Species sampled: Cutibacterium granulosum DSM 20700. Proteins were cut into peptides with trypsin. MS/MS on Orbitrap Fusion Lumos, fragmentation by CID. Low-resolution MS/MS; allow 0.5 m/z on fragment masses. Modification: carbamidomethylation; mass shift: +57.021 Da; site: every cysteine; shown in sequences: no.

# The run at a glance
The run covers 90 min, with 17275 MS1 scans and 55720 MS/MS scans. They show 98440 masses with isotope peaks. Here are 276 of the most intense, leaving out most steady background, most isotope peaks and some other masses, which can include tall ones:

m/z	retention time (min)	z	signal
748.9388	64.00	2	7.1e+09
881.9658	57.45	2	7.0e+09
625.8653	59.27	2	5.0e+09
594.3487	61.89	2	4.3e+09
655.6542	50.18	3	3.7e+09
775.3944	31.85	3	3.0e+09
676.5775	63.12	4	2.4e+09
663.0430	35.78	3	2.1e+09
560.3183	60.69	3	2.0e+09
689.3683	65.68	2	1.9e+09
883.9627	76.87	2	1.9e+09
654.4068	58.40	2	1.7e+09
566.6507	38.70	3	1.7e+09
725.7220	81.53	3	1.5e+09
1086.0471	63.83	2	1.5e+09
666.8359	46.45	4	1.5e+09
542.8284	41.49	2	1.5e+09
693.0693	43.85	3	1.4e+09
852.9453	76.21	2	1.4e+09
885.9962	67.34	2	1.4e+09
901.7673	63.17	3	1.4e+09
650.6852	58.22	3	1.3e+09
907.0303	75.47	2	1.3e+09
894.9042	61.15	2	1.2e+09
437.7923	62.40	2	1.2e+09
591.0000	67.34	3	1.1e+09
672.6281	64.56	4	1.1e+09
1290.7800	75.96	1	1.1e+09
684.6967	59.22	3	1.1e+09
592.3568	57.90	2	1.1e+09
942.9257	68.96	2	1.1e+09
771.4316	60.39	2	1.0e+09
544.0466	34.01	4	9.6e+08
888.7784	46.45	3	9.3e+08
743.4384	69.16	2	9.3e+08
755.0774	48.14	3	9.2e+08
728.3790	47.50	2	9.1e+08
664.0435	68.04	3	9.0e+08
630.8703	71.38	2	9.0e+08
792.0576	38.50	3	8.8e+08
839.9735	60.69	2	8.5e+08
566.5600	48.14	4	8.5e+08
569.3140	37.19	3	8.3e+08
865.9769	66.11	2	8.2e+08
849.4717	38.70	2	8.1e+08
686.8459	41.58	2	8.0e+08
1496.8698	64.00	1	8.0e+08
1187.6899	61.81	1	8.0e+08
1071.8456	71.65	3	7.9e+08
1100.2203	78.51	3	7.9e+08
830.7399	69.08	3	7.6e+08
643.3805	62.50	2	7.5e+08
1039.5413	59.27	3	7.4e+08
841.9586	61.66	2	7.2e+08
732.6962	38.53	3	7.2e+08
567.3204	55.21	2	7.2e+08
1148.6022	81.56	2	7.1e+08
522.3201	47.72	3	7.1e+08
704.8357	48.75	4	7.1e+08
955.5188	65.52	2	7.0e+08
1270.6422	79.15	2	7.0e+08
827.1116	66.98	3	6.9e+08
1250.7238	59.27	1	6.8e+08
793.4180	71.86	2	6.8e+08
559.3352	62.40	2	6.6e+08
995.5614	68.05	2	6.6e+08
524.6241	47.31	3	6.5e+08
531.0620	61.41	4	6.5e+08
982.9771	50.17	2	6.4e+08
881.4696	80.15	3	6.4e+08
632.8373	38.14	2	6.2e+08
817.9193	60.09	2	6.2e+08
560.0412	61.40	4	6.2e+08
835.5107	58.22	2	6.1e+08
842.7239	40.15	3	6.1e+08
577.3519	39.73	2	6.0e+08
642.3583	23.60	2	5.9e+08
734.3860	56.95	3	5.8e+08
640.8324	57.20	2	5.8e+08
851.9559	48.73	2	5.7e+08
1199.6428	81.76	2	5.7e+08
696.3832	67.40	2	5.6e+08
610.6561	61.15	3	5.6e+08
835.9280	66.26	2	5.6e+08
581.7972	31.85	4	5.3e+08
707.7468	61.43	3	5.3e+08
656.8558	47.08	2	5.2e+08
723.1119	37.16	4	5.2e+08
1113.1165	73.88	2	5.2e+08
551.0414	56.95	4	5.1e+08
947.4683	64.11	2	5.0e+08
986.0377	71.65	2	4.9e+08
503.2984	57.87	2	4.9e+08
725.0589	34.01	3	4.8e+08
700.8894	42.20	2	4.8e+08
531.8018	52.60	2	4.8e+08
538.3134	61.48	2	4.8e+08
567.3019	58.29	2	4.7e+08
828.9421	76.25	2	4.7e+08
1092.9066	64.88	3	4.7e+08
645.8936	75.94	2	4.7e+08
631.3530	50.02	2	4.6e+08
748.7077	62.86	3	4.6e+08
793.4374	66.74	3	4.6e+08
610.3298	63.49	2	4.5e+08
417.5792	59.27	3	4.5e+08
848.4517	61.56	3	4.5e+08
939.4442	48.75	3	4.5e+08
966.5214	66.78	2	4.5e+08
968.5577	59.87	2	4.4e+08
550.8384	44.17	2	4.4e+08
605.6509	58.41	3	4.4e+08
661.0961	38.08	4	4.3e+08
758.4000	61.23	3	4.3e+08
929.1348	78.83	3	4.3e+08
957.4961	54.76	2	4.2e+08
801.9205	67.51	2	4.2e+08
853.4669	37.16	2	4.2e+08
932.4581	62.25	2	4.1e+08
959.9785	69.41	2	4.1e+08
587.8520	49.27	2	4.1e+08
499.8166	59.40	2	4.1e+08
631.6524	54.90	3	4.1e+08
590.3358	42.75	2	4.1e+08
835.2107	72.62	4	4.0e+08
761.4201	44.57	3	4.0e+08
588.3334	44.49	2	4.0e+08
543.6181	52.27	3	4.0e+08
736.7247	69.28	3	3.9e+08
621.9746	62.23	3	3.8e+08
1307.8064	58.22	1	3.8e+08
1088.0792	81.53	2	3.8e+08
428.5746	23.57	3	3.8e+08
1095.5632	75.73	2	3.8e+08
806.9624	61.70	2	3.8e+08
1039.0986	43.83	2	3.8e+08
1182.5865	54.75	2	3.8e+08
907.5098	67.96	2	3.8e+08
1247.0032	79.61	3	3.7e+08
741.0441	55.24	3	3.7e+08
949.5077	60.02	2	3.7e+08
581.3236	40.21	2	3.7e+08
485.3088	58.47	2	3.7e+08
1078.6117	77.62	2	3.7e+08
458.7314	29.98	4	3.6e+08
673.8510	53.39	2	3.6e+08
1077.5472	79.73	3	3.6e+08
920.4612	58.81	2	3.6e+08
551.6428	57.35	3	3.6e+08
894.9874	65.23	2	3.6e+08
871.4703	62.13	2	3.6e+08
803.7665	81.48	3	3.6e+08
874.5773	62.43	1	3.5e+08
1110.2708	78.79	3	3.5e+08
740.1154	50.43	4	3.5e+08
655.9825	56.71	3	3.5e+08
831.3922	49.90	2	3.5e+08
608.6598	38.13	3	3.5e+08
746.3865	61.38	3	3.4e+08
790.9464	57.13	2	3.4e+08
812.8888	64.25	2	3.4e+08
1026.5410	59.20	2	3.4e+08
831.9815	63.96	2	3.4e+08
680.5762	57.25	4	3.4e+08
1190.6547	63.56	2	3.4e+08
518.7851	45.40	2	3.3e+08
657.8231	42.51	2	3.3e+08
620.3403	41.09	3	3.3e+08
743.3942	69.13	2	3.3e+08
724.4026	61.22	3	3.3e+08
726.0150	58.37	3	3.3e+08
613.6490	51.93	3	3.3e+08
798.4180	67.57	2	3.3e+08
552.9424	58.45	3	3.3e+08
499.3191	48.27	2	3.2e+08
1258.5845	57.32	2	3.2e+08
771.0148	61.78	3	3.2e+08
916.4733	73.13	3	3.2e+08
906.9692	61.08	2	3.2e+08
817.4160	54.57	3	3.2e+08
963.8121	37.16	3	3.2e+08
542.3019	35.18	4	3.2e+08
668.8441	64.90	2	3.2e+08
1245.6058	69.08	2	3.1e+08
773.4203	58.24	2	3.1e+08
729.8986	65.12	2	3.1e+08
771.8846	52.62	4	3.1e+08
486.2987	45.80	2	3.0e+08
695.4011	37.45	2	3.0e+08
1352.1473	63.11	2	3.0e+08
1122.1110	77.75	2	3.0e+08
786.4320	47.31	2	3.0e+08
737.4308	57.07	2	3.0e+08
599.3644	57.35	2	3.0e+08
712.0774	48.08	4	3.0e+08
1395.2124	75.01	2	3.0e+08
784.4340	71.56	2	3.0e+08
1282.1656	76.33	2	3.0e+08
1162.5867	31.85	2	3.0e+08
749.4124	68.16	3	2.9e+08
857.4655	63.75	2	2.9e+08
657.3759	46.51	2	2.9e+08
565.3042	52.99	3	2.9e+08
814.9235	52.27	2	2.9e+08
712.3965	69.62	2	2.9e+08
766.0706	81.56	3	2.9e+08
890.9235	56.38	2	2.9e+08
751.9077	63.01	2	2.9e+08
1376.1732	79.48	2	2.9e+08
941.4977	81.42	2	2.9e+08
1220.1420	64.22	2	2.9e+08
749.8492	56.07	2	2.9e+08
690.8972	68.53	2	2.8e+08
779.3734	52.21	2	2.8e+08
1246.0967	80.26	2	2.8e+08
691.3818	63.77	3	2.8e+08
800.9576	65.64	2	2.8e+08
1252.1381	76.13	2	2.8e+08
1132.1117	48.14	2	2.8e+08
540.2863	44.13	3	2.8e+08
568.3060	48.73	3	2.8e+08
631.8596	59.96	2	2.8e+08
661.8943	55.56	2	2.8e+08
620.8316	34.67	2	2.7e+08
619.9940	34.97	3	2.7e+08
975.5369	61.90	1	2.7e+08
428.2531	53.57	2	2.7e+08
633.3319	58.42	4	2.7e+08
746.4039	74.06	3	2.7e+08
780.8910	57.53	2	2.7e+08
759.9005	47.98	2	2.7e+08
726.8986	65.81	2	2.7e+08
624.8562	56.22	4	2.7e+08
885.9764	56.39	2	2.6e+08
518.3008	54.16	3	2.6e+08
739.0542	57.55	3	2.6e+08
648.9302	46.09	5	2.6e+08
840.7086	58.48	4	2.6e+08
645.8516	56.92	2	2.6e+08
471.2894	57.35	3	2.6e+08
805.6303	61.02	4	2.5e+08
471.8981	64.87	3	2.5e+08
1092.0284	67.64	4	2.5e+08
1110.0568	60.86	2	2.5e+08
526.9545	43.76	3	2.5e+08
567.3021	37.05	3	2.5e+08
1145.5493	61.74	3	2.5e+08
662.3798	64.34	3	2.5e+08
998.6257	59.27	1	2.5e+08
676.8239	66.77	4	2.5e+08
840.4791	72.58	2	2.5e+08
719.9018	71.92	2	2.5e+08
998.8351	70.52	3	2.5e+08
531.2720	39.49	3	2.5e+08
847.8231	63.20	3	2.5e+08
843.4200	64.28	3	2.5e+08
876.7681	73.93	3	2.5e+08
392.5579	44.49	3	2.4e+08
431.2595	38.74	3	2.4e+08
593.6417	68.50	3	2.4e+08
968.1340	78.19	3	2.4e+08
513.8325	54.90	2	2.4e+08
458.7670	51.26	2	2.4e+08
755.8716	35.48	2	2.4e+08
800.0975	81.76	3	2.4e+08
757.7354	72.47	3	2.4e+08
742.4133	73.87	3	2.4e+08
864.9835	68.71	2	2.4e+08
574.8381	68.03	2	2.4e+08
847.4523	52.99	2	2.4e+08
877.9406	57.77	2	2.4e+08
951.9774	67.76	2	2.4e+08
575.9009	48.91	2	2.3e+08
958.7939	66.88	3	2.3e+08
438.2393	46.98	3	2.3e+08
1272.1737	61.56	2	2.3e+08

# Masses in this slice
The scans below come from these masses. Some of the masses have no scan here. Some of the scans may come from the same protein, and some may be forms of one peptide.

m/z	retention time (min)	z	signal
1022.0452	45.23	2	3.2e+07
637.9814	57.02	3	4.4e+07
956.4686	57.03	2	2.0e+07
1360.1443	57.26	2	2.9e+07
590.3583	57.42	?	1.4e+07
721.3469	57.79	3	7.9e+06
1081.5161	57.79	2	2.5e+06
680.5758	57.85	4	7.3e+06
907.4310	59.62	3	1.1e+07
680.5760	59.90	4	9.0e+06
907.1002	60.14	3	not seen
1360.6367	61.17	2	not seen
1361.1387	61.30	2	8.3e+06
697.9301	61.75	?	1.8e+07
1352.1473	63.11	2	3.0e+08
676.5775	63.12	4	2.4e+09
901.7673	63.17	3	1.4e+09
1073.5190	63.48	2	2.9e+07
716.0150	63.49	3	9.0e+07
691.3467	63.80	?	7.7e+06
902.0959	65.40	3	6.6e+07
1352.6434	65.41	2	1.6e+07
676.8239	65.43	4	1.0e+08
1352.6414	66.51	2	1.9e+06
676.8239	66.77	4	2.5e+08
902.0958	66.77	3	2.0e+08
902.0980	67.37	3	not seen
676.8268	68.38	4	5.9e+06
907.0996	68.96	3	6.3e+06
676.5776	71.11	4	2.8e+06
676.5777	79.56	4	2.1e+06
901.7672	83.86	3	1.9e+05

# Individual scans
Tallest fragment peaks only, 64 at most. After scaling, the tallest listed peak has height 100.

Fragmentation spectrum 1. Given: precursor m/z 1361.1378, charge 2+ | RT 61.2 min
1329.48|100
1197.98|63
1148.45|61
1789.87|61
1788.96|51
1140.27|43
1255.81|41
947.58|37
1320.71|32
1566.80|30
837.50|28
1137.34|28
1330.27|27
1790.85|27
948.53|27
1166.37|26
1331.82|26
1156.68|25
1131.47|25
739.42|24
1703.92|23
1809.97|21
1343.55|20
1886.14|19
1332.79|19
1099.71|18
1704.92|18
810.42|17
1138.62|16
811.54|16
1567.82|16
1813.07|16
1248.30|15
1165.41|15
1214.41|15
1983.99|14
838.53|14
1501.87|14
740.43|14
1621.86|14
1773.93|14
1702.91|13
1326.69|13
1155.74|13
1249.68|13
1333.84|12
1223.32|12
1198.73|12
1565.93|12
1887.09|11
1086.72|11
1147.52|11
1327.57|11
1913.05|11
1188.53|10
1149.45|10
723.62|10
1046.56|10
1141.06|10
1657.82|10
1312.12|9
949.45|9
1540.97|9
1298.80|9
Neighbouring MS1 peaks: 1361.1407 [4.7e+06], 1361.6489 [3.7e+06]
Rank 1: VLN(deam)DEFGIEHGIM(ox)TTVHAYTGDQR at M+1
Probability: 0.85
Source protein: Glyceraldehyde-3-phosphate dehydrogenase (H641_06730, U1EWK7)
Fragment assignments: [(739.42, "y6"), (740.43, "y6 isotope"), (810.42, "y7"), (947.58, "y8"), (948.53, "y8 isotope"), (1046.56, "y9"), (1138.62, "b10-NH3"), (1147.52, "y10"), (1155.74, "b10"), (1565.93, "y14"), (1657.82, "b15-NH3"), (1702.91, "y15"), (1773.93, "b16"), (1983.99, "y18-H2O")]

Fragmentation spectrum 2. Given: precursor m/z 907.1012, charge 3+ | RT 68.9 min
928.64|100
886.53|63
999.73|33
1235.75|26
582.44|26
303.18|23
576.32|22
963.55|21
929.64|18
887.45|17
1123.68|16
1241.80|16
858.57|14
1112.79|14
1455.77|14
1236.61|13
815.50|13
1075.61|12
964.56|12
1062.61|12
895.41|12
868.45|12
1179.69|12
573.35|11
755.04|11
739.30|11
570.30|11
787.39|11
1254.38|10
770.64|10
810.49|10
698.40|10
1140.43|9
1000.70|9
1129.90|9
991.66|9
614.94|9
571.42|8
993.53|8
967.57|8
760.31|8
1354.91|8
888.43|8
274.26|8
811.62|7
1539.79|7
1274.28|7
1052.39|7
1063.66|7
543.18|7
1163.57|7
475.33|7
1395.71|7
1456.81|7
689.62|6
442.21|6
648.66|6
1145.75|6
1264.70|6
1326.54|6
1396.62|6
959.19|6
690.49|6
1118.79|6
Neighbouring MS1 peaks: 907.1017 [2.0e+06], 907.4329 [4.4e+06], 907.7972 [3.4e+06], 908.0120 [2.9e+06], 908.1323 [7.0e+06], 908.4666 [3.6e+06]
Rank 1: VLNDEFGIEHGIMTTVH(ox)AYTGDQR
Probability: 0.85
Alternative assignments: VLNDEFGIEHGIM(ox)TTVHAYTGDQR (0.15)
Source protein: Glyceraldehyde-3-phosphate dehydrogenase (H641_06730, U1EWK7)
Fragment assignments (best match): [(303.18, "y2"), (442.21, "b4"), (475.33, "y4"), (576.32, "y5"), (582.44, "y10^2+"), (698.40, "y12^2+"), (739.30, "y6"), (755.04, "y13^2+"), (760.31, "y20^3+"), (810.49, "y7"), (963.55, "y8"), (964.56, "y8 isotope"), (1062.61, "y9"), (1163.57, "y10"), (1254.38, "y22^2+"), (1264.70, "y11"), (1395.71, "y12"), (1396.62, "y12 isotope"), (1455.77, "b13"), (1456.81, "b13 isotope"), (1539.79, "b14-NH3")]

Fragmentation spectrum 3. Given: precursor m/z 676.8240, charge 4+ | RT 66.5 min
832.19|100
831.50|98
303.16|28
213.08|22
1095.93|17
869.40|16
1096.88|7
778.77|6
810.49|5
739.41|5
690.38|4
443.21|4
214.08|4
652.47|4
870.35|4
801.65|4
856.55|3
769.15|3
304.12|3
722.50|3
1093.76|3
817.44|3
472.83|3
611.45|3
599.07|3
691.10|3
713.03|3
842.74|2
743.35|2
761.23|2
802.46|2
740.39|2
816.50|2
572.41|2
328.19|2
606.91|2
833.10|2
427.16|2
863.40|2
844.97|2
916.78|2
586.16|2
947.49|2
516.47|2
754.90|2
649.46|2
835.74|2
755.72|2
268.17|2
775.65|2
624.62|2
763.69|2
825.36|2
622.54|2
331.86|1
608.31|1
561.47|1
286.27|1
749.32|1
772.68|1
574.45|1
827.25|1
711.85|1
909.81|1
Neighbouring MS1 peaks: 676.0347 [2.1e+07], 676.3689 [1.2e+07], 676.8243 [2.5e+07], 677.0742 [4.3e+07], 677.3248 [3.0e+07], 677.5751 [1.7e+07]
Against scan 2, the neutral mass is about 15.01 Da lighter. Shared peaks include scan 2's y2, y6 and y7.
Rank 1: VLN(deam)DEFGIEHGIMTTVHAYTGDQR
Probability: 0.95
Source protein: Glyceraldehyde-3-phosphate dehydrogenase (H641_06730, U1EWK7)
Fragment assignments: [(213.08, "b2"), (303.16, "y2"), (443.21, "b4"), (690.38, "y12^2+"), (739.41, "y6"), (740.39, "y6 isotope"), (810.49, "y7"), (831.50, "y22^3+"), (869.40, "y23^3+")]

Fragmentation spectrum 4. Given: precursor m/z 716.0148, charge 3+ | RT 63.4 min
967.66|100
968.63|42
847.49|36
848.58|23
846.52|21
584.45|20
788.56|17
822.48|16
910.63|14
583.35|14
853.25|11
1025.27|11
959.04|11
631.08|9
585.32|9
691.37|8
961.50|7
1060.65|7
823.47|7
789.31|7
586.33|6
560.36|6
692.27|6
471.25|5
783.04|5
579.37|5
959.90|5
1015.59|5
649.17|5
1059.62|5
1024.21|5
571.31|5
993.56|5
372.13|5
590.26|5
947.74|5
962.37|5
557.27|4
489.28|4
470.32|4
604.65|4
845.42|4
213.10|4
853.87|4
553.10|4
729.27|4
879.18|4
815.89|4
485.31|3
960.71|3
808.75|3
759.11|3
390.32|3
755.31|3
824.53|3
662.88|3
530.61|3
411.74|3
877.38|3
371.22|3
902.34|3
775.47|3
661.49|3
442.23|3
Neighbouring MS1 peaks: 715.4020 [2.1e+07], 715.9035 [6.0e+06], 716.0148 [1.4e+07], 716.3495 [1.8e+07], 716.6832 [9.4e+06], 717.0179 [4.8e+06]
Relative to scan 2, the neutral mass is about 573.26 Da lighter. Shared peaks include scan 2's b4. Shifted by that mass: that scan's y8 to 390.32 (y3 here), y9 to 489.28 (y4 here), y10 to 590.26 (y5 here), y11 to 691.37 (y6 here), y12 to 822.48 (y7 here).
Rank 1: VLNDEFGIEHGIMTTVHAY
Probability: 0.99
Source protein: Glyceraldehyde-3-phosphate dehydrogenase (H641_06730, U1EWK7)
Fragment assignments: [(213.10, "b2"), (390.32, "y3"), (442.23, "b4"), (489.28, "y4"), (571.31, "b5"), (590.26, "y5"), (662.88, "b12^2+"), (691.37, "y6"), (775.47, "b7"), (788.56, "y14^2+"), (822.48, "y7"), (823.47, "y7 isotope"), (853.25, "y15^2+"), (879.18, "b16^2+"), (910.63, "y16^2+"), (967.66, "y17^2+"), (1024.21, "y18^2+")]

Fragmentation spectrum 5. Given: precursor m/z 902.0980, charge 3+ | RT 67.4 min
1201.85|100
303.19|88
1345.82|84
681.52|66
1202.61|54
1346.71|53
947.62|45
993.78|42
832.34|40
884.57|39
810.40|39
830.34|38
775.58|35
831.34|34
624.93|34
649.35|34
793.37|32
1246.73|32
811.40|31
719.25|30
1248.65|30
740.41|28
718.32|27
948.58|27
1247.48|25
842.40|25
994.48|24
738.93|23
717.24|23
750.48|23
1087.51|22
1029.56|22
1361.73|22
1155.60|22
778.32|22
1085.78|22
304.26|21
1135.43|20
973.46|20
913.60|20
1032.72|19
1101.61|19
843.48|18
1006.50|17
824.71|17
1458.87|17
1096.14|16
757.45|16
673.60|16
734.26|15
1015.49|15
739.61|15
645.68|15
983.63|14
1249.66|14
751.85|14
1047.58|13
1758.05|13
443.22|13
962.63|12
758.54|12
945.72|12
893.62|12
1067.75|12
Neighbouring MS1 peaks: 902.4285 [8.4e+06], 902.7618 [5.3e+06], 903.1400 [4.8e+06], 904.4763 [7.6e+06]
The same neutral mass as scan 3, in a different charge state. The peaks in common include that scan's b4, y2 and y7.
Rank 1: VLN(deam)DEFGIEHGIMTTVHAYTGDQR
Probability: 0.70
Source protein: Glyceraldehyde-3-phosphate dehydrogenase (H641_06730, U1EWK7), if the peptide is right
Fragment assignments: [(303.19, "y2"), (443.22, "b4"), (624.93, "y11^2+"), (681.52, "y12-H2O^2+"), (719.25, "b6"), (775.58, "y14^2+"), (793.37, "y21^3+ or y7-NH3"), (810.40, "y7"), (830.34, "b15^2+"), (947.62, "y8"), (948.58, "y8 isotope"), (983.63, "b18^2+"), (993.78, "y18^2+"), (1029.56, "y9-NH3"), (1155.60, "b10"), (1201.85, "b22^2+"), (1246.73, "y22^2+"), (1248.65, "y11"), (1249.66, "y11 isotope")]

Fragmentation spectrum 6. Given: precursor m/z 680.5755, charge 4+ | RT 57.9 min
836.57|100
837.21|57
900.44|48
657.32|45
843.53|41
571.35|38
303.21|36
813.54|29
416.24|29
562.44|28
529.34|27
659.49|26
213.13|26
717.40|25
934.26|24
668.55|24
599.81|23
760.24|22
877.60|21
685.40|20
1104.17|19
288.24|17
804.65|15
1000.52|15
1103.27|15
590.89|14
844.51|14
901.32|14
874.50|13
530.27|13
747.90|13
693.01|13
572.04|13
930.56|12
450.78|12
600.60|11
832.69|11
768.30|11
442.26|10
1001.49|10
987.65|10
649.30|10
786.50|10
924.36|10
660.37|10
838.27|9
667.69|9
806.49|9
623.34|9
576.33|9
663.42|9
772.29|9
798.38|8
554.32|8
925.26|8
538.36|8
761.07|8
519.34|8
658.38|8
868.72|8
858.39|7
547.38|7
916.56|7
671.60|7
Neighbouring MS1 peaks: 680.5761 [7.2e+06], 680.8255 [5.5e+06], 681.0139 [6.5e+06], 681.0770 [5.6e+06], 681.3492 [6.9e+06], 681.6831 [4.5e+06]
The same neutral mass as scan 2, at another charge, but 11 min earlier. A modification may sit on another residue here, which would move the fragments between the two sites. The peaks in common include scan 2's b4, y2, y5 and y20^3+.
Rank 1: VLNDEFGIEHGIM(ox)TTVHAYTGDQR
Probability: 0.99
Source protein: Glyceraldehyde-3-phosphate dehydrogenase (H641_06730, U1EWK7)
Fragment assignments: [(213.13, "b2"), (303.21, "y2"), (442.26, "b4"), (554.32, "b5-NH3"), (571.35, "b5"), (576.33, "y5"), (649.30, "y17^3+"), (760.24, "y20^3+"), (768.30, "b21^3+"), (836.57, "y22^3+"), (837.21, "b15^2+"), (916.56, "y16^2+"), (1000.52, "b9-NH3")]

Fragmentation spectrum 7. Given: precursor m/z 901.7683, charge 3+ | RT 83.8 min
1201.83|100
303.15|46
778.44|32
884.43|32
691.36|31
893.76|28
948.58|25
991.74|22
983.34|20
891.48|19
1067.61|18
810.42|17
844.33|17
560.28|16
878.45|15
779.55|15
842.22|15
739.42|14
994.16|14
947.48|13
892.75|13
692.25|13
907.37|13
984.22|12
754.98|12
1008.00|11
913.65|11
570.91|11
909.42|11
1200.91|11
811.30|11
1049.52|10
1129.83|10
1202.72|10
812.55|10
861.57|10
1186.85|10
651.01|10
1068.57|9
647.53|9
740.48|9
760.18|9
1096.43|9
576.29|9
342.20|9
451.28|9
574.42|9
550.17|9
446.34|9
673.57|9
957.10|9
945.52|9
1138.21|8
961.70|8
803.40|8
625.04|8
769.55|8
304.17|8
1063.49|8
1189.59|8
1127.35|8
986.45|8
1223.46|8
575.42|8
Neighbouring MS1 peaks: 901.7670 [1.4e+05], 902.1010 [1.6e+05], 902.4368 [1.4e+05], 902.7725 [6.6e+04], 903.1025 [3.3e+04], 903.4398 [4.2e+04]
Against scan 3, this peptide measures about 0.98 Da lighter. Shared peaks include scan 3's y2, y6 and y7.
Rank 1: VLNDEFGIEHGIMTTVHAYTGDQR
Probability: 0.90
Source protein: Glyceraldehyde-3-phosphate dehydrogenase (H641_06730, U1EWK7)
Fragment assignments: [(303.15, "y2"), (574.42, "y10^2+"), (576.29, "y5"), (625.04, "y11^2+"), (739.42, "y6"), (754.98, "y20^3+"), (778.44, "b14^2+"), (810.42, "y7"), (811.30, "y7 isotope"), (947.48, "y8"), (983.34, "b18^2+")]

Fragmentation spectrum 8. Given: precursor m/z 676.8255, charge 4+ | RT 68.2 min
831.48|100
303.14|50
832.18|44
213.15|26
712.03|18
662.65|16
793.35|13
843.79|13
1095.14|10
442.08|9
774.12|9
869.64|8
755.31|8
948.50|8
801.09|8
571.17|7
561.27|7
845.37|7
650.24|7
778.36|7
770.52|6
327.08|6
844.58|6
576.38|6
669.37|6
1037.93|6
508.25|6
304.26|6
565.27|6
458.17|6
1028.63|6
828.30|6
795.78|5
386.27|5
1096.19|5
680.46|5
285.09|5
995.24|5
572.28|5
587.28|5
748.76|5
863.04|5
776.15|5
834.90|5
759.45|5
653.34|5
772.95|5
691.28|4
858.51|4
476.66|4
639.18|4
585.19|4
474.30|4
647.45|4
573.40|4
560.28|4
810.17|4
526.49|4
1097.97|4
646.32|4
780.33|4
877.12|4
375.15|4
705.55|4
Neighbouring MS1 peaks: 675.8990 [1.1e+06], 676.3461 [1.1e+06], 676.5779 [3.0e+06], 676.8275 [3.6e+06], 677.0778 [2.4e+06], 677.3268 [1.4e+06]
Rank 1: VLNDEFGIEHGIMTTVHAYTGDQR at M+1
Probability: 0.75
Alternative assignments: VLN(deam)DEFGIEHGIMTTVHAYTGDQR (0.05)
Source protein: Glyceraldehyde-3-phosphate dehydrogenase (H641_06730, U1EWK7), if the peptide is right
Fragment assignments (best match): [(213.15, "b2"), (303.14, "y2"), (327.08, "b3"), (442.08, "b4"), (458.17, "y4-NH3"), (571.17, "b5"), (662.65, "b12^2+ or y18^3+"), (712.03, "y19^3+"), (793.35, "y7-NH3 or y21^3+"), (810.17, "y7"), (831.48, "y22^3+"), (843.79, "y15^2+ or b23^3+")]

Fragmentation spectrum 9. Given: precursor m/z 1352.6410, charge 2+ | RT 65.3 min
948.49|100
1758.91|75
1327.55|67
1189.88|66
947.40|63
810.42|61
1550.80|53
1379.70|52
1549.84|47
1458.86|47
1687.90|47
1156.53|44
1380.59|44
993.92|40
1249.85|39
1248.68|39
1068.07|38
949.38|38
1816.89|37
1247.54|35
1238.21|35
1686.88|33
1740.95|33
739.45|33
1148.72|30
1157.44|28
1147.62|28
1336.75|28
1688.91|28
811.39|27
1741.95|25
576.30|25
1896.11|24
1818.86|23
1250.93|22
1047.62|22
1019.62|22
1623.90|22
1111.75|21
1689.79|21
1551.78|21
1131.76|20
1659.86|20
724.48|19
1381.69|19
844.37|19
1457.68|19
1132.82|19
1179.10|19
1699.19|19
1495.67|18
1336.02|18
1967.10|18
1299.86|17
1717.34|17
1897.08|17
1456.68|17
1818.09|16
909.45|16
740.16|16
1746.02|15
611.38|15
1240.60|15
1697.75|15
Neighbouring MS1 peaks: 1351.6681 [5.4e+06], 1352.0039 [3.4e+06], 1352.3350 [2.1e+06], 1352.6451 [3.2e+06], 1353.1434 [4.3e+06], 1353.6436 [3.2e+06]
Compared with scan 2, this peptide measures about 15.01 Da lighter. Shifted by that mass: that scan's y8 to 948.49, y9 to 1047.62, y10 to 1148.72.
Rank 1: VLNDEFGIEHGIMTTVHAYTGDQ(deam)R
Probability: 0.65
Alternative assignments: VLN(deam)DEFGIEHGIMTTVHAYTGDQR (0.20)
Source protein: Glyceraldehyde-3-phosphate dehydrogenase (H641_06730, U1EWK7)
Fragment assignments (best match): [(811.39, "y7"), (844.37, "y15^2+"), (948.49, "y8"), (949.38, "y8 isotope"), (993.92, "y18^2+"), (1047.62, "y9"), (1148.72, "y10"), (1189.88, "y21^2+"), (1550.80, "y14"), (1551.78, "y14 isotope"), (1687.90, "y15"), (1688.91, "y15 isotope"), (1816.89, "y16"), (1818.09, "y16 isotope")]

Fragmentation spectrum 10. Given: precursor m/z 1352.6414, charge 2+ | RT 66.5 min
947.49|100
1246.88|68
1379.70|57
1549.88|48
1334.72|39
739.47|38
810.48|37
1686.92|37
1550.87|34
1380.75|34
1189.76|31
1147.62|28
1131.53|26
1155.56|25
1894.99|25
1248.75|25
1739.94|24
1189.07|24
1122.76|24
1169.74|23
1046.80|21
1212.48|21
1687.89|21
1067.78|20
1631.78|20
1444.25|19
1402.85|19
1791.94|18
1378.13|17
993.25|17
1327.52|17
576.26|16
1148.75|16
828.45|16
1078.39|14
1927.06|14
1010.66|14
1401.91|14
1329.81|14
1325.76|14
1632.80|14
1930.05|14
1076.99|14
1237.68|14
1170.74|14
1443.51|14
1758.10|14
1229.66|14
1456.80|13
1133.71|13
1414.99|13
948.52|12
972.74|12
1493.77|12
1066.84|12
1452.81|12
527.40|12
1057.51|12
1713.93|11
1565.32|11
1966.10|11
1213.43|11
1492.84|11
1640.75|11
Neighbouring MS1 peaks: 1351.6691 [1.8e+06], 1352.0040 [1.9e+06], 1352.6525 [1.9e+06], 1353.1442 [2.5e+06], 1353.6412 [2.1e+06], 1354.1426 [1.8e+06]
Compared with scan 7, this peptide measures about 0.99 Da heavier. The peaks in common include scan 7's y5, y6, y7 and y8.
Rank 1: VLN(deam)DEFGIEHGIMTTVHAYTGDQR
Probability: 0.98
Source protein: Glyceraldehyde-3-phosphate dehydrogenase (H641_06730, U1EWK7)
Fragment assignments: [(576.26, "y5"), (739.47, "y6"), (810.48, "y7"), (947.49, "y8"), (948.52, "y8 isotope"), (1122.76, "y20-H2O^2+"), (1131.53, "y20^2+"), (1147.62, "y10"), (1148.75, "y10 isotope"), (1155.56, "b10"), (1189.07, "y21^2+"), (1246.88, "y22^2+"), (1248.75, "y11"), (1325.76, "b12"), (1379.70, "y12"), (1380.75, "y12 isotope"), (1456.80, "b13"), (1492.84, "y13"), (1493.77, "y13 isotope"), (1549.88, "y14"), (1550.87, "y14 isotope"), (1686.92, "y15"), (1687.89, "y15 isotope"), (1739.94, "b16-H2O"), (1894.99, "b17"), (1966.10, "b18")]

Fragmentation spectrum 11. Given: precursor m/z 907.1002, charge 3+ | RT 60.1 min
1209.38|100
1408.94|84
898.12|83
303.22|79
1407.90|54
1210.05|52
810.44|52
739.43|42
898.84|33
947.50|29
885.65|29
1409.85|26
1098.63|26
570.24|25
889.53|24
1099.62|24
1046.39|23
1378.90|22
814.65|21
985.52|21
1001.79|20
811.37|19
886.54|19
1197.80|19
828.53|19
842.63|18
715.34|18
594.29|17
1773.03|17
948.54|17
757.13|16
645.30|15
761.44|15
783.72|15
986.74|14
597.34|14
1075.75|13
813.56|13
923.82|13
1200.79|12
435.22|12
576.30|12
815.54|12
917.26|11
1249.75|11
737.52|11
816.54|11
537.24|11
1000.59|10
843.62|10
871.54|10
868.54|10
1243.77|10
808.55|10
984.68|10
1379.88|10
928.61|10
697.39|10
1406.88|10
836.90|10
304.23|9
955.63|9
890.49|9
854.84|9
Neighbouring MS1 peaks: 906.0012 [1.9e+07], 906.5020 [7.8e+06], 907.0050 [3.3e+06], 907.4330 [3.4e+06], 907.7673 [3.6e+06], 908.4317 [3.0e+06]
Same precursor as scan 2, but 9 min earlier. A modification may sit on another residue here, which would move the fragments between the two sites. Recurring here: that scan's y2, y5, y6 and y7.
Rank 1: VLNDEFGIEHGIM(ox)TTVHAYTGDQR
Probability: 0.90
Source protein: Glyceraldehyde-3-phosphate dehydrogenase (H641_06730, U1EWK7)
Fragment assignments: [(303.22, "y2"), (576.30, "y5"), (739.43, "y6"), (783.72, "y14^2+"), (810.44, "y7"), (811.37, "y7 isotope"), (828.53, "b15-H2O^2+"), (871.54, "b8-NH3"), (947.50, "y8"), (948.54, "y8 isotope"), (955.63, "b17^2+"), (1000.59, "b9-NH3"), (1001.79, "y18^2+"), (1209.38, "b22^2+"), (1773.03, "b16")]

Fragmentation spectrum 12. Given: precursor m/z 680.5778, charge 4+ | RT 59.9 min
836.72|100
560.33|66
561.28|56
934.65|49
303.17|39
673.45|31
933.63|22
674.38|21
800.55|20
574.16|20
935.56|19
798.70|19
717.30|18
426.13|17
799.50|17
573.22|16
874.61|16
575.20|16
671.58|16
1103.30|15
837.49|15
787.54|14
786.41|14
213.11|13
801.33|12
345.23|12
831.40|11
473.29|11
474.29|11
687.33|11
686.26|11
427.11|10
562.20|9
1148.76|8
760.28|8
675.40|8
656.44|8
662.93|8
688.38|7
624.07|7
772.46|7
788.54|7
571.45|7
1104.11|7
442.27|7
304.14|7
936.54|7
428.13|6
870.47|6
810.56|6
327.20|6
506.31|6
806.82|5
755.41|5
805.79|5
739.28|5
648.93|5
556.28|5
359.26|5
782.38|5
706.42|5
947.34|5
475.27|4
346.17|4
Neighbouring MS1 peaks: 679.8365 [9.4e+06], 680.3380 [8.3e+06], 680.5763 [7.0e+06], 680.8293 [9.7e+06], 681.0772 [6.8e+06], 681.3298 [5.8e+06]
The same neutral mass as scan 2, in a different charge state, but 9 min earlier. A modification may sit on another residue here, which would move the fragments between the two sites. Recurring here: that scan's b4, y2, y6, y7 and y20^3+.
Rank 1: VLNDEFGIEHGIM(ox)TTVHAYTGDQR
Probability: 0.99
Source protein: Glyceraldehyde-3-phosphate dehydrogenase (H641_06730, U1EWK7)
Fragment assignments: [(213.11, "b2"), (303.17, "y2"), (327.20, "b3"), (442.27, "b4"), (571.45, "b5"), (662.93, "b12^2+"), (717.30, "y19^3+"), (739.28, "y6"), (760.28, "y20^3+"), (798.70, "y21^3+"), (810.56, "y7"), (836.72, "y22^3+"), (870.47, "b8-H2O"), (947.34, "y8")]

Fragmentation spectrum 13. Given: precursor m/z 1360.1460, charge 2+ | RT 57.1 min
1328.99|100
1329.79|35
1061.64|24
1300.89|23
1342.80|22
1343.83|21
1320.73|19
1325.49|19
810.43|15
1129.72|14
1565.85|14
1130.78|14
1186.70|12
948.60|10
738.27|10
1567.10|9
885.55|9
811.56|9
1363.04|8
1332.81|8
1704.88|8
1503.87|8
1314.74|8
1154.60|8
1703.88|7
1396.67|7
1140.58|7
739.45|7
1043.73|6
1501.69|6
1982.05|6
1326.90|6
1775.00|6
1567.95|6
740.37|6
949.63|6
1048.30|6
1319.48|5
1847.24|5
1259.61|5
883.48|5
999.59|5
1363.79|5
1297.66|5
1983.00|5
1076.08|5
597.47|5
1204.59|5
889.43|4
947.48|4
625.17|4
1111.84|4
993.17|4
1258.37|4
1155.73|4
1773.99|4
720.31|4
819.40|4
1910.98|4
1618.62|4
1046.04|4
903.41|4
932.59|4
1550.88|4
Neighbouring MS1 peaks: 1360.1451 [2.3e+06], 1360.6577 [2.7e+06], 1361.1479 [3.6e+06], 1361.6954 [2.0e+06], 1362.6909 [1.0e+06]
Rank 1: VLNDEFGIEHGIM(ox)TTVHAYTGDQR
Probability: 0.60
Source protein: Glyceraldehyde-3-phosphate dehydrogenase (H641_06730, U1EWK7), if the peptide is right
Fragment assignments: [(810.43, "y7"), (811.56, "y7 isotope"), (947.48, "y8"), (999.59, "b9-H2O"), (1129.72, "y10-H2O"), (1154.60, "b10"), (1155.73, "b10 isotope"), (1565.85, "y14")]

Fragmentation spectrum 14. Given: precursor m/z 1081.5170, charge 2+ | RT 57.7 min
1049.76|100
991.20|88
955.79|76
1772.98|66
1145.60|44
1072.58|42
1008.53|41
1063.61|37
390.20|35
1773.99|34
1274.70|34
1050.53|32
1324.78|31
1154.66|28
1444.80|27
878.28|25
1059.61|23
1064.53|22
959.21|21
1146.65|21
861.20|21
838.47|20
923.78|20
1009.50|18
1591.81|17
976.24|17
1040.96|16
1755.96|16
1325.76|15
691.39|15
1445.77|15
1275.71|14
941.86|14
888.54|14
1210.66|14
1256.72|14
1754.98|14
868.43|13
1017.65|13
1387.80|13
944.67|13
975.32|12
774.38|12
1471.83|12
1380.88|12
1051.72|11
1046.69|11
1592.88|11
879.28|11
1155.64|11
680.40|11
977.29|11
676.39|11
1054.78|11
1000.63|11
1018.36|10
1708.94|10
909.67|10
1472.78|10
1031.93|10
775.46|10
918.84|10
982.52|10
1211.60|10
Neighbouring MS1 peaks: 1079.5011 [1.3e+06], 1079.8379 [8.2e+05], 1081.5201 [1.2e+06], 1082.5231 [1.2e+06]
Relative to scan 4, this peptide measures about 16.00 Da heavier. Recurring here: that scan's b7, y3 and y6. Shifted by that mass, divided by the ion's charge: scan 4's y7 to 838.47, y15^2+ to 861.20.
Rank 1: VLNDEFGIEHGIM(ox)TTVHAY
Probability: 0.99
Source protein: Glyceraldehyde-3-phosphate dehydrogenase (H641_06730, U1EWK7)
Fragment assignments: [(390.20, "y3"), (691.39, "y6"), (775.46, "b7"), (838.47, "y7"), (861.20, "y15^2+"), (888.54, "b8"), (909.67, "y16-H2O^2+"), (955.79, "b17^2+"), (991.20, "b18^2+"), (1000.63, "b9-NH3"), (1008.53, "y9"), (1009.50, "y9 isotope"), (1017.65, "b9"), (1072.58, "prec-H2O^2+"), (1145.60, "y10"), (1146.65, "y10 isotope"), (1154.66, "b10"), (1155.64, "b10 isotope"), (1274.70, "y11"), (1275.71, "y11 isotope"), (1324.78, "b12"), (1325.76, "b12 isotope"), (1387.80, "y12"), (1444.80, "y13"), (1445.77, "y13 isotope"), (1471.83, "b13"), (1472.78, "b13 isotope"), (1591.81, "y14"), (1592.88, "y14 isotope"), (1754.98, "b16-H2O"), (1755.96, "b16-NH3"), (1772.98, "b16"), (1773.99, "b16 isotope")]

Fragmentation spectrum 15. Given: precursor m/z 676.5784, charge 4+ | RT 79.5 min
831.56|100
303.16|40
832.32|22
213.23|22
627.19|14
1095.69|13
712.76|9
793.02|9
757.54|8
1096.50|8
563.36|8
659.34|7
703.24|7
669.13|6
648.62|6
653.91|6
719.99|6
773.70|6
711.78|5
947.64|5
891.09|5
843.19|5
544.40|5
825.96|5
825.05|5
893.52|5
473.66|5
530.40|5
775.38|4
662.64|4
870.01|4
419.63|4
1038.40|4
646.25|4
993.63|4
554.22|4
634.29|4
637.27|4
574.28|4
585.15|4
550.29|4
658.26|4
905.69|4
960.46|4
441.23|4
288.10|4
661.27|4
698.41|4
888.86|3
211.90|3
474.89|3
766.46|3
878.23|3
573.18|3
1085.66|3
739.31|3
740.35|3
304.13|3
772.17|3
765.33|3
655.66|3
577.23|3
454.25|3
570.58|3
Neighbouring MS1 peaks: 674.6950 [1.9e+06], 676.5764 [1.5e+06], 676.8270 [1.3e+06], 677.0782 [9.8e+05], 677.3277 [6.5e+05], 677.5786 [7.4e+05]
Relative to scan 3, the neutral mass is about 0.98 Da lighter. Shared peaks include that scan's b2, y2 and y6.
Rank 1: VLNDEFGIEHGIMTTVHAYTGDQR
Probability: 0.99
Source protein: Glyceraldehyde-3-phosphate dehydrogenase (H641_06730, U1EWK7)
Fragment assignments: [(213.23, "b2"), (303.16, "y2"), (739.31, "y6"), (757.54, "b7-H2O"), (793.02, "y21^3+"), (993.63, "y18^2+")]

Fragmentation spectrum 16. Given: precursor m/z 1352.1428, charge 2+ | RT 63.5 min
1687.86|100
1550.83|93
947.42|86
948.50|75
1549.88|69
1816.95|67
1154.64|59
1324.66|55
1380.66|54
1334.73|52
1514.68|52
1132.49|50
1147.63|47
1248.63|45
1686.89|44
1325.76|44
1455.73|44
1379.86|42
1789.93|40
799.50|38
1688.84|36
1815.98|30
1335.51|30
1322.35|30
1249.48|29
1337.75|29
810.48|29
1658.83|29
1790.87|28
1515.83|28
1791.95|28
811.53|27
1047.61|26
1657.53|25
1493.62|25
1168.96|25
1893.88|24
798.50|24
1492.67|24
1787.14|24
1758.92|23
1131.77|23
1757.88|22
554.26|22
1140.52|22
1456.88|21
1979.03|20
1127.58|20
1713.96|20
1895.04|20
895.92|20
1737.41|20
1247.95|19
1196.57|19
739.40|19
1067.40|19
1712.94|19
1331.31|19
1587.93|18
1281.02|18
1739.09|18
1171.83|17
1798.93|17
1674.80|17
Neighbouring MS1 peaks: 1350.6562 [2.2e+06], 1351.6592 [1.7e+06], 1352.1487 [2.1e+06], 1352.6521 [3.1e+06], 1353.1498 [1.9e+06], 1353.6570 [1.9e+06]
Same neutral mass as scan 7, in a different charge state, but 20 min earlier. The peaks in common include that scan's y6, y7 and y8.
Rank 1: VLNDEFGIEHGIMTTVHAYTGDQR
Probability: 0.99
Source protein: Glyceraldehyde-3-phosphate dehydrogenase (H641_06730, U1EWK7)
Fragment assignments: [(554.26, "b5-NH3"), (739.40, "y6"), (810.48, "y7"), (947.42, "y8"), (1067.40, "y19^2+"), (1131.77, "y20^2+"), (1147.63, "y10"), (1154.64, "b10"), (1248.63, "y11"), (1249.48, "y11 isotope"), (1324.66, "b12"), (1325.76, "b12 isotope"), (1379.86, "y12"), (1455.73, "b13"), (1456.88, "b13 isotope"), (1492.67, "y13"), (1493.62, "y13 isotope"), (1549.88, "y14"), (1686.89, "y15"), (1798.93, "y16-NH3"), (1815.98, "y16"), (1893.88, "b17"), (1895.04, "b17 isotope")]

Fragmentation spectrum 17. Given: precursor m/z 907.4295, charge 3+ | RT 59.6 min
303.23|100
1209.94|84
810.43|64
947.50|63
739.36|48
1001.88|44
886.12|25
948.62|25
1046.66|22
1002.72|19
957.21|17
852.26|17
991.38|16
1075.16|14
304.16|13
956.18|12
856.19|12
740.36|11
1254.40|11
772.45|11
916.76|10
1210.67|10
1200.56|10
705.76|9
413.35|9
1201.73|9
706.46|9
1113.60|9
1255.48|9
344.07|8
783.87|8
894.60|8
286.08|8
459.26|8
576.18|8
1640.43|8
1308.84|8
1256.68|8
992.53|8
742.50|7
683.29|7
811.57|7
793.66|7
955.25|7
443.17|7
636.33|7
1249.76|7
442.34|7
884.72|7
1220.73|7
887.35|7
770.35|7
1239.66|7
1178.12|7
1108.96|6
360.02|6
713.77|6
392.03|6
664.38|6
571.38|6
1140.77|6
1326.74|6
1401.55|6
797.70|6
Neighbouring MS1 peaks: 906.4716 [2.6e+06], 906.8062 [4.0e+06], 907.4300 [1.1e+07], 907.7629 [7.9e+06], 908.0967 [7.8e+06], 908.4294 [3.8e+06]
Rank 1: unassigned

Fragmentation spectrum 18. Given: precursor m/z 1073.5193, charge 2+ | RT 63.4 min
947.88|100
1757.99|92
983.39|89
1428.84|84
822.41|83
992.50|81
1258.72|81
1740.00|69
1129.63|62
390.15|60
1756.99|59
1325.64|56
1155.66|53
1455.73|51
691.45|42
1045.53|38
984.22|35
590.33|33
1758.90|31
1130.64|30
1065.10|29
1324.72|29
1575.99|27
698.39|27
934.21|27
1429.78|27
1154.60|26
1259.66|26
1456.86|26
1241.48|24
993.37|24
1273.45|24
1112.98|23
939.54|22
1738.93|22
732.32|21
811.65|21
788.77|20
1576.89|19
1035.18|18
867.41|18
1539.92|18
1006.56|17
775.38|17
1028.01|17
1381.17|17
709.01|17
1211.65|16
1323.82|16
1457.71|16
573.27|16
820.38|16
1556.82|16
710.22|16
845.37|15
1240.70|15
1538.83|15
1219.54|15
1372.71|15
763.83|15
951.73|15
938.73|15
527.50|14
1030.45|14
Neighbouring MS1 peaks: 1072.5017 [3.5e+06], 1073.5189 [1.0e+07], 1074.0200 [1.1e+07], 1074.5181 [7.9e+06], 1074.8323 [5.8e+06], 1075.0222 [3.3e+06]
Same neutral mass as scan 4, in a different charge state and at about the same time. The peaks in common include that scan's b7, y3, y5, y6 and y7.
Rank 1: VLNDEFGIEHGIMTTVHAY
Probability: 0.99
Source protein: Glyceraldehyde-3-phosphate dehydrogenase (H641_06730, U1EWK7)
Fragment assignments: [(390.15, "y3"), (590.33, "y5"), (691.45, "y6"), (775.38, "b7"), (822.41, "y7"), (992.50, "y9"), (993.37, "y9 isotope"), (1129.63, "y10"), (1130.64, "y10 isotope"), (1154.60, "b10"), (1211.65, "b11"), (1240.70, "y11-H2O"), (1258.72, "y11"), (1259.66, "y11 isotope"), (1324.72, "b12"), (1428.84, "y13"), (1429.78, "y13 isotope"), (1455.73, "b13"), (1456.86, "b13 isotope"), (1538.83, "b14-H2O"), (1556.82, "b14"), (1738.93, "b16-H2O"), (1756.99, "b16")]

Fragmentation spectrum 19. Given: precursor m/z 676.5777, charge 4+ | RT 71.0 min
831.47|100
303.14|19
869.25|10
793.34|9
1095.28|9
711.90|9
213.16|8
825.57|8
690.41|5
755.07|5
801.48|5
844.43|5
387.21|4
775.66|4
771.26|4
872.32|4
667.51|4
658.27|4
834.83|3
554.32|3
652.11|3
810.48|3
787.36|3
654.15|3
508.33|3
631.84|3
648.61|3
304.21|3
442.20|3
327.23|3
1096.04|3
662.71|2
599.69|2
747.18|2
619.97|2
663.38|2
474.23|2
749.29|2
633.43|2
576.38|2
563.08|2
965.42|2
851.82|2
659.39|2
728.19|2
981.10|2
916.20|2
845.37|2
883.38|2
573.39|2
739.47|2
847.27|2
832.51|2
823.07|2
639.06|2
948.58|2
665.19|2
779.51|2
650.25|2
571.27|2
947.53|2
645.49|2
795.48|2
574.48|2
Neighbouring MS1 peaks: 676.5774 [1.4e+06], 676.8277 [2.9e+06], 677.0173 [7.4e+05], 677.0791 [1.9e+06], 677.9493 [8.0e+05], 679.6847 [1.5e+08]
Same neutral mass as scan 7, at another charge, but 13 min earlier. The peaks in common include that scan's y2, y5 and y7.
Rank 1: VLNDEFGIEHGIMTTVHAYTGDQR
Probability: 0.99
Source protein: Glyceraldehyde-3-phosphate dehydrogenase (H641_06730, U1EWK7)
Fragment assignments: [(213.16, "b2"), (303.14, "y2"), (327.23, "b3"), (442.20, "b4"), (554.32, "b5-NH3"), (576.38, "y5"), (711.90, "y19^3+"), (793.34, "y7-NH3 or y21^3+"), (810.48, "y7"), (831.47, "y22^3+")]

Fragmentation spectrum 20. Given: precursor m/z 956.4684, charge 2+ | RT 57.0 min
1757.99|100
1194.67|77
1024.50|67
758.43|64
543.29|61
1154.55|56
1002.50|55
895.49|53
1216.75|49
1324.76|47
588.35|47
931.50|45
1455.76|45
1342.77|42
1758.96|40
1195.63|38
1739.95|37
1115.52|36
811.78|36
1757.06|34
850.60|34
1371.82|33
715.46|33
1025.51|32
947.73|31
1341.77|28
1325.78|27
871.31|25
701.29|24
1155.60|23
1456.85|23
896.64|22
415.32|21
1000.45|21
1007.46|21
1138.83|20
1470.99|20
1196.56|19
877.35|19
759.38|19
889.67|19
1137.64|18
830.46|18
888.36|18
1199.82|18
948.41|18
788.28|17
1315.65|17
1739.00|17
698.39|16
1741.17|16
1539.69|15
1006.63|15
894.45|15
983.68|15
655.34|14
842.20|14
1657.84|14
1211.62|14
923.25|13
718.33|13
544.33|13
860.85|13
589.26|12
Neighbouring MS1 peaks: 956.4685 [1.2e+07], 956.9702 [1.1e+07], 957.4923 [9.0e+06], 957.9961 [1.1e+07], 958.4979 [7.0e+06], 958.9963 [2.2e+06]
Compared with scan 18, this peptide measures about 234.10 Da lighter. Recurring here: scan 18's b10, b11, b12, b13 and b16. Shifted by that mass: that scan's y7 to 588.35 (y5 here), y9 to 758.43 (y7 here), y10 to 895.49 (y8 here), y11 to 1024.50 (y9 here), y13 to 1194.67 (y11 here).
Rank 1: VLNDEFGIEHGIMTTVH
Probability: 0.99
Source protein: Glyceraldehyde-3-phosphate dehydrogenase (H641_06730, U1EWK7)
Fragment assignments: [(543.29, "a5"), (588.35, "y5"), (589.26, "y5 isotope"), (701.29, "b6-NH3 or y6"), (718.33, "b6"), (758.43, "y7"), (759.38, "y7 isotope"), (850.60, "y15^2+"), (888.36, "b8"), (895.49, "y8"), (896.64, "y8 isotope"), (947.73, "prec-H2O^2+"), (1000.45, "b9-NH3"), (1006.63, "y9-H2O"), (1024.50, "y9"), (1025.51, "y9 isotope"), (1137.64, "y10"), (1154.55, "b10"), (1155.60, "b10 isotope"), (1194.67, "y11"), (1195.63, "y11 isotope"), (1211.62, "b11"), (1324.76, "b12"), (1325.78, "b12 isotope"), (1341.77, "y12"), (1455.76, "b13"), (1456.85, "b13 isotope"), (1539.69, "b14-NH3"), (1657.84, "b15"), (1739.00, "b16-H2O"), (1757.06, "b16")]

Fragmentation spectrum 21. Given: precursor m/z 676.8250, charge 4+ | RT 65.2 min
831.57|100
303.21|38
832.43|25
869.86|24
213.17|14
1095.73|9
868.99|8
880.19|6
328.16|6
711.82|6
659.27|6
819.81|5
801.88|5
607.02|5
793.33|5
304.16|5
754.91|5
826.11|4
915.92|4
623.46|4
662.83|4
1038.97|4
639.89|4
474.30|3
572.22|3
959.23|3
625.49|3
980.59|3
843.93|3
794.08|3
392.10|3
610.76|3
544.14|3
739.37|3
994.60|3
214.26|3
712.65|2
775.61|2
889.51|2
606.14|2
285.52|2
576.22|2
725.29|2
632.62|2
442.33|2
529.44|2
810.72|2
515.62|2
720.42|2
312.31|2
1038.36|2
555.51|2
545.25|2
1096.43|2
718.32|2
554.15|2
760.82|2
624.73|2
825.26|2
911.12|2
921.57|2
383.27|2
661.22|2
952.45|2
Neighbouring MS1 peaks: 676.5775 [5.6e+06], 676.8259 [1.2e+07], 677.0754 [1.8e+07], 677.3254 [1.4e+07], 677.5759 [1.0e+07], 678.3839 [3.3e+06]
The same precursor as scan 3. Recurring here: scan 3's b2, y2, y6, y22^3+ and y23^3+.
Rank 1: VLN(deam)DEFGIEHGIMTTVHAYTGDQR
Probability: 0.75
Alternative assignments: VLNDEFGIEHGIMTTVHAYTGDQR at M+1 (0.20)
Source protein: Glyceraldehyde-3-phosphate dehydrogenase (H641_06730, U1EWK7)
Fragment assignments (best match): [(213.17, "b2"), (303.21, "y2"), (328.16, "b3"), (572.22, "b5"), (576.22, "y5"), (739.37, "y6"), (775.61, "y14^2+"), (831.57, "y22^3+"), (843.93, "y15^2+"), (868.99, "y23^3+"), (889.51, "b8")]

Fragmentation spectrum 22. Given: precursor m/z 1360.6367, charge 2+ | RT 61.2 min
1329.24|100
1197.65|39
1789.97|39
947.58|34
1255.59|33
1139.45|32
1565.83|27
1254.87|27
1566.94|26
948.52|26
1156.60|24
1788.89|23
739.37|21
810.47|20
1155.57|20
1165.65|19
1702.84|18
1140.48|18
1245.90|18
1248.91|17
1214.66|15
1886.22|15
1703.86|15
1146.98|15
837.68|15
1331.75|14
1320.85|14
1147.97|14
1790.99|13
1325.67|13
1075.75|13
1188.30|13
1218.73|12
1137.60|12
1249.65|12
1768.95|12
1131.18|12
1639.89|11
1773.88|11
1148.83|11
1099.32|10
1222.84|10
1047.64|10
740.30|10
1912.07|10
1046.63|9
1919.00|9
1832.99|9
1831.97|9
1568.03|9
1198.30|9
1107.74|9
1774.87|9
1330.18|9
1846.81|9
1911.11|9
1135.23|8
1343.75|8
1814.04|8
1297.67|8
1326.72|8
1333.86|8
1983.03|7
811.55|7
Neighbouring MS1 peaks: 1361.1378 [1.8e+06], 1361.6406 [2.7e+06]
Against scan 12, the neutral mass is about 0.98 Da heavier. The peaks in common include that scan's y6, y7 and y8.
Rank 1: VLN(deam)DEFGIEHGIM(ox)TTVHAYTGDQR
Probability: 0.75
Source protein: Glyceraldehyde-3-phosphate dehydrogenase (H641_06730, U1EWK7), if the peptide is right
Fragment assignments: [(739.37, "y6"), (740.30, "y6 isotope"), (810.47, "y7"), (811.55, "y7 isotope"), (947.58, "y8"), (948.52, "y8 isotope"), (1046.63, "y9"), (1137.60, "b10-H2O"), (1139.45, "y20^2+"), (1155.57, "b10"), (1254.87, "y22^2+"), (1297.67, "a12"), (1325.67, "b12"), (1326.72, "b12 isotope"), (1565.83, "y14"), (1566.94, "y14 isotope"), (1702.84, "y15"), (1703.86, "y15 isotope"), (1773.88, "b16"), (1774.87, "b16 isotope"), (1814.04, "y16-H2O"), (1831.97, "y16"), (1832.99, "y16 isotope"), (1911.11, "b17"), (1912.07, "b17 isotope")]

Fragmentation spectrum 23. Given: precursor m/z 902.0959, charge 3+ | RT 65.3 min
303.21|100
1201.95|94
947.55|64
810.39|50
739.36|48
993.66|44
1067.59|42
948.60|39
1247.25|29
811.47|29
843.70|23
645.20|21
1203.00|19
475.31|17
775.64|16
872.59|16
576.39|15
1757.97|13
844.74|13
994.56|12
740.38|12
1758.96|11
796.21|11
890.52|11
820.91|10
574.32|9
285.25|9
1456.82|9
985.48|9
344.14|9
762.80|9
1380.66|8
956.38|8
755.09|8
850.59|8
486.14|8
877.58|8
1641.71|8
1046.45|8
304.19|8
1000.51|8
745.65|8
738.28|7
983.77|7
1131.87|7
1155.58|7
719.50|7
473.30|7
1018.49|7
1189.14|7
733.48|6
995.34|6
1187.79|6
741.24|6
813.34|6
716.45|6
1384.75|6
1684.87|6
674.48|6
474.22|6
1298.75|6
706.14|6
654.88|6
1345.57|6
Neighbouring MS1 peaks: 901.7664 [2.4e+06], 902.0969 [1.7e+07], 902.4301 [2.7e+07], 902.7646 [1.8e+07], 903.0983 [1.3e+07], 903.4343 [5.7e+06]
Same neutral mass as scan 3, at another charge. Recurring here: that scan's y2, y6 and y7.
Rank 1: VLN(deam)DEFGIEHGIMTTVHAYTGDQR
Probability: 0.70
Source protein: Glyceraldehyde-3-phosphate dehydrogenase (H641_06730, U1EWK7), if the peptide is right
Fragment assignments: [(285.25, "y2-H2O"), (303.21, "y2"), (475.31, "y4"), (574.32, "y10^2+"), (576.39, "y5"), (719.50, "b6"), (739.36, "y6"), (740.38, "y6 isotope"), (755.09, "y20^3+"), (775.64, "y14^2+"), (810.39, "y7"), (811.47, "y7 isotope"), (820.91, "b15-H2O^2+"), (947.55, "y8"), (948.60, "y8 isotope"), (983.77, "b18^2+"), (993.66, "y18^2+"), (1000.51, "b9-H2O"), (1018.49, "b9"), (1046.45, "y9"), (1131.87, "y20^2+"), (1155.58, "b10"), (1189.14, "y21^2+"), (1201.95, "b22^2+"), (1456.82, "b13"), (1757.97, "b16"), (1758.96, "b16 isotope")]

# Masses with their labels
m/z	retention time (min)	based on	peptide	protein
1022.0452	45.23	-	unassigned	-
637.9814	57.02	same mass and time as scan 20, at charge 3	VLNDEFGIEHGIMTTVH	Glyceraldehyde-3-phosphate dehydrogenase (U1EWK7)
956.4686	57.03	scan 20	VLNDEFGIEHGIMTTVH	Glyceraldehyde-3-phosphate dehydrogenase (U1EWK7)
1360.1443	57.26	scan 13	VLNDEFGIEHGIM(ox)TTVHAYTGDQR (uncertain)	Glyceraldehyde-3-phosphate dehydrogenase (U1EWK7), if the peptide is right
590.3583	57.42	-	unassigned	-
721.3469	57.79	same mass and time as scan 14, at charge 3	VLNDEFGIEHGIM(ox)TTVHAY	Glyceraldehyde-3-phosphate dehydrogenase (U1EWK7)
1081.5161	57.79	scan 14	VLNDEFGIEHGIM(ox)TTVHAY	Glyceraldehyde-3-phosphate dehydrogenase (U1EWK7)
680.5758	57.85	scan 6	VLNDEFGIEHGIM(ox)TTVHAYTGDQR	Glyceraldehyde-3-phosphate dehydrogenase (U1EWK7)
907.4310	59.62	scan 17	unassigned	-
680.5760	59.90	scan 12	VLNDEFGIEHGIM(ox)TTVHAYTGDQR	Glyceraldehyde-3-phosphate dehydrogenase (U1EWK7)
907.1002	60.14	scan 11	VLNDEFGIEHGIM(ox)TTVHAYTGDQR	Glyceraldehyde-3-phosphate dehydrogenase (U1EWK7)
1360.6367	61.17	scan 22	VLN(deam)DEFGIEHGIM(ox)TTVHAYTGDQR (uncertain)	Glyceraldehyde-3-phosphate dehydrogenase (U1EWK7), if the peptide is right
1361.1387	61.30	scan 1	VLN(deam)DEFGIEHGIM(ox)TTVHAYTGDQR at M+1	Glyceraldehyde-3-phosphate dehydrogenase (U1EWK7)
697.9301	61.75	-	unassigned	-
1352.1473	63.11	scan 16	VLNDEFGIEHGIMTTVHAYTGDQR	Glyceraldehyde-3-phosphate dehydrogenase (U1EWK7)
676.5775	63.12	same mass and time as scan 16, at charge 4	VLNDEFGIEHGIMTTVHAYTGDQR	Glyceraldehyde-3-phosphate dehydrogenase (U1EWK7)
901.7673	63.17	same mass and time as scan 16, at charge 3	VLNDEFGIEHGIMTTVHAYTGDQR	Glyceraldehyde-3-phosphate dehydrogenase (U1EWK7)
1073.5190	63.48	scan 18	VLNDEFGIEHGIMTTVHAY	Glyceraldehyde-3-phosphate dehydrogenase (U1EWK7)
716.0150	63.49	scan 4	VLNDEFGIEHGIMTTVHAY	Glyceraldehyde-3-phosphate dehydrogenase (U1EWK7)
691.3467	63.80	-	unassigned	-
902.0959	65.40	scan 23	VLN(deam)DEFGIEHGIMTTVHAYTGDQR (uncertain)	Glyceraldehyde-3-phosphate dehydrogenase (U1EWK7), if the peptide is right
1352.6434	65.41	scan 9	VLNDEFGIEHGIMTTVHAYTGDQ(deam)R (site uncertain)	Glyceraldehyde-3-phosphate dehydrogenase (U1EWK7)
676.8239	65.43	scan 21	VLN(deam)DEFGIEHGIMTTVHAYTGDQR (uncertain)	Glyceraldehyde-3-phosphate dehydrogenase (U1EWK7)
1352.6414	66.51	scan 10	VLN(deam)DEFGIEHGIMTTVHAYTGDQR	Glyceraldehyde-3-phosphate dehydrogenase (U1EWK7)
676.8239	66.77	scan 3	VLN(deam)DEFGIEHGIMTTVHAYTGDQR	Glyceraldehyde-3-phosphate dehydrogenase (U1EWK7)
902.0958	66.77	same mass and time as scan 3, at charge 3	VLN(deam)DEFGIEHGIMTTVHAYTGDQR	Glyceraldehyde-3-phosphate dehydrogenase (U1EWK7)
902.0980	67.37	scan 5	VLN(deam)DEFGIEHGIMTTVHAYTGDQR (uncertain)	Glyceraldehyde-3-phosphate dehydrogenase (U1EWK7), if the peptide is right
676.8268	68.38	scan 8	VLNDEFGIEHGIMTTVHAYTGDQR at M+1 (uncertain)	Glyceraldehyde-3-phosphate dehydrogenase (U1EWK7), if the peptide is right
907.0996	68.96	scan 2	VLNDEFGIEHGIMTTVH(ox)AYTGDQR (site uncertain)	Glyceraldehyde-3-phosphate dehydrogenase (U1EWK7)
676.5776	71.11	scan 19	VLNDEFGIEHGIMTTVHAYTGDQR	Glyceraldehyde-3-phosphate dehydrogenase (U1EWK7)
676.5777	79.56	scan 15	VLNDEFGIEHGIMTTVHAYTGDQR	Glyceraldehyde-3-phosphate dehydrogenase (U1EWK7)
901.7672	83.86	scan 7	VLNDEFGIEHGIMTTVHAYTGDQR	Glyceraldehyde-3-phosphate dehydrogenase (U1EWK7)

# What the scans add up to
- Scans 1, 2, 3, 4, 6, 7, 9, 10, 11, 12, 14, 15, 16, 18, 19, 20 and 21: 3 peptides of Glyceraldehyde-3-phosphate dehydrogenase (H641_06730, U1EWK7). These scans cover residues 164-187 of its 335 residues. Scans 5, 8, 13, 22 and 23 may belong here too.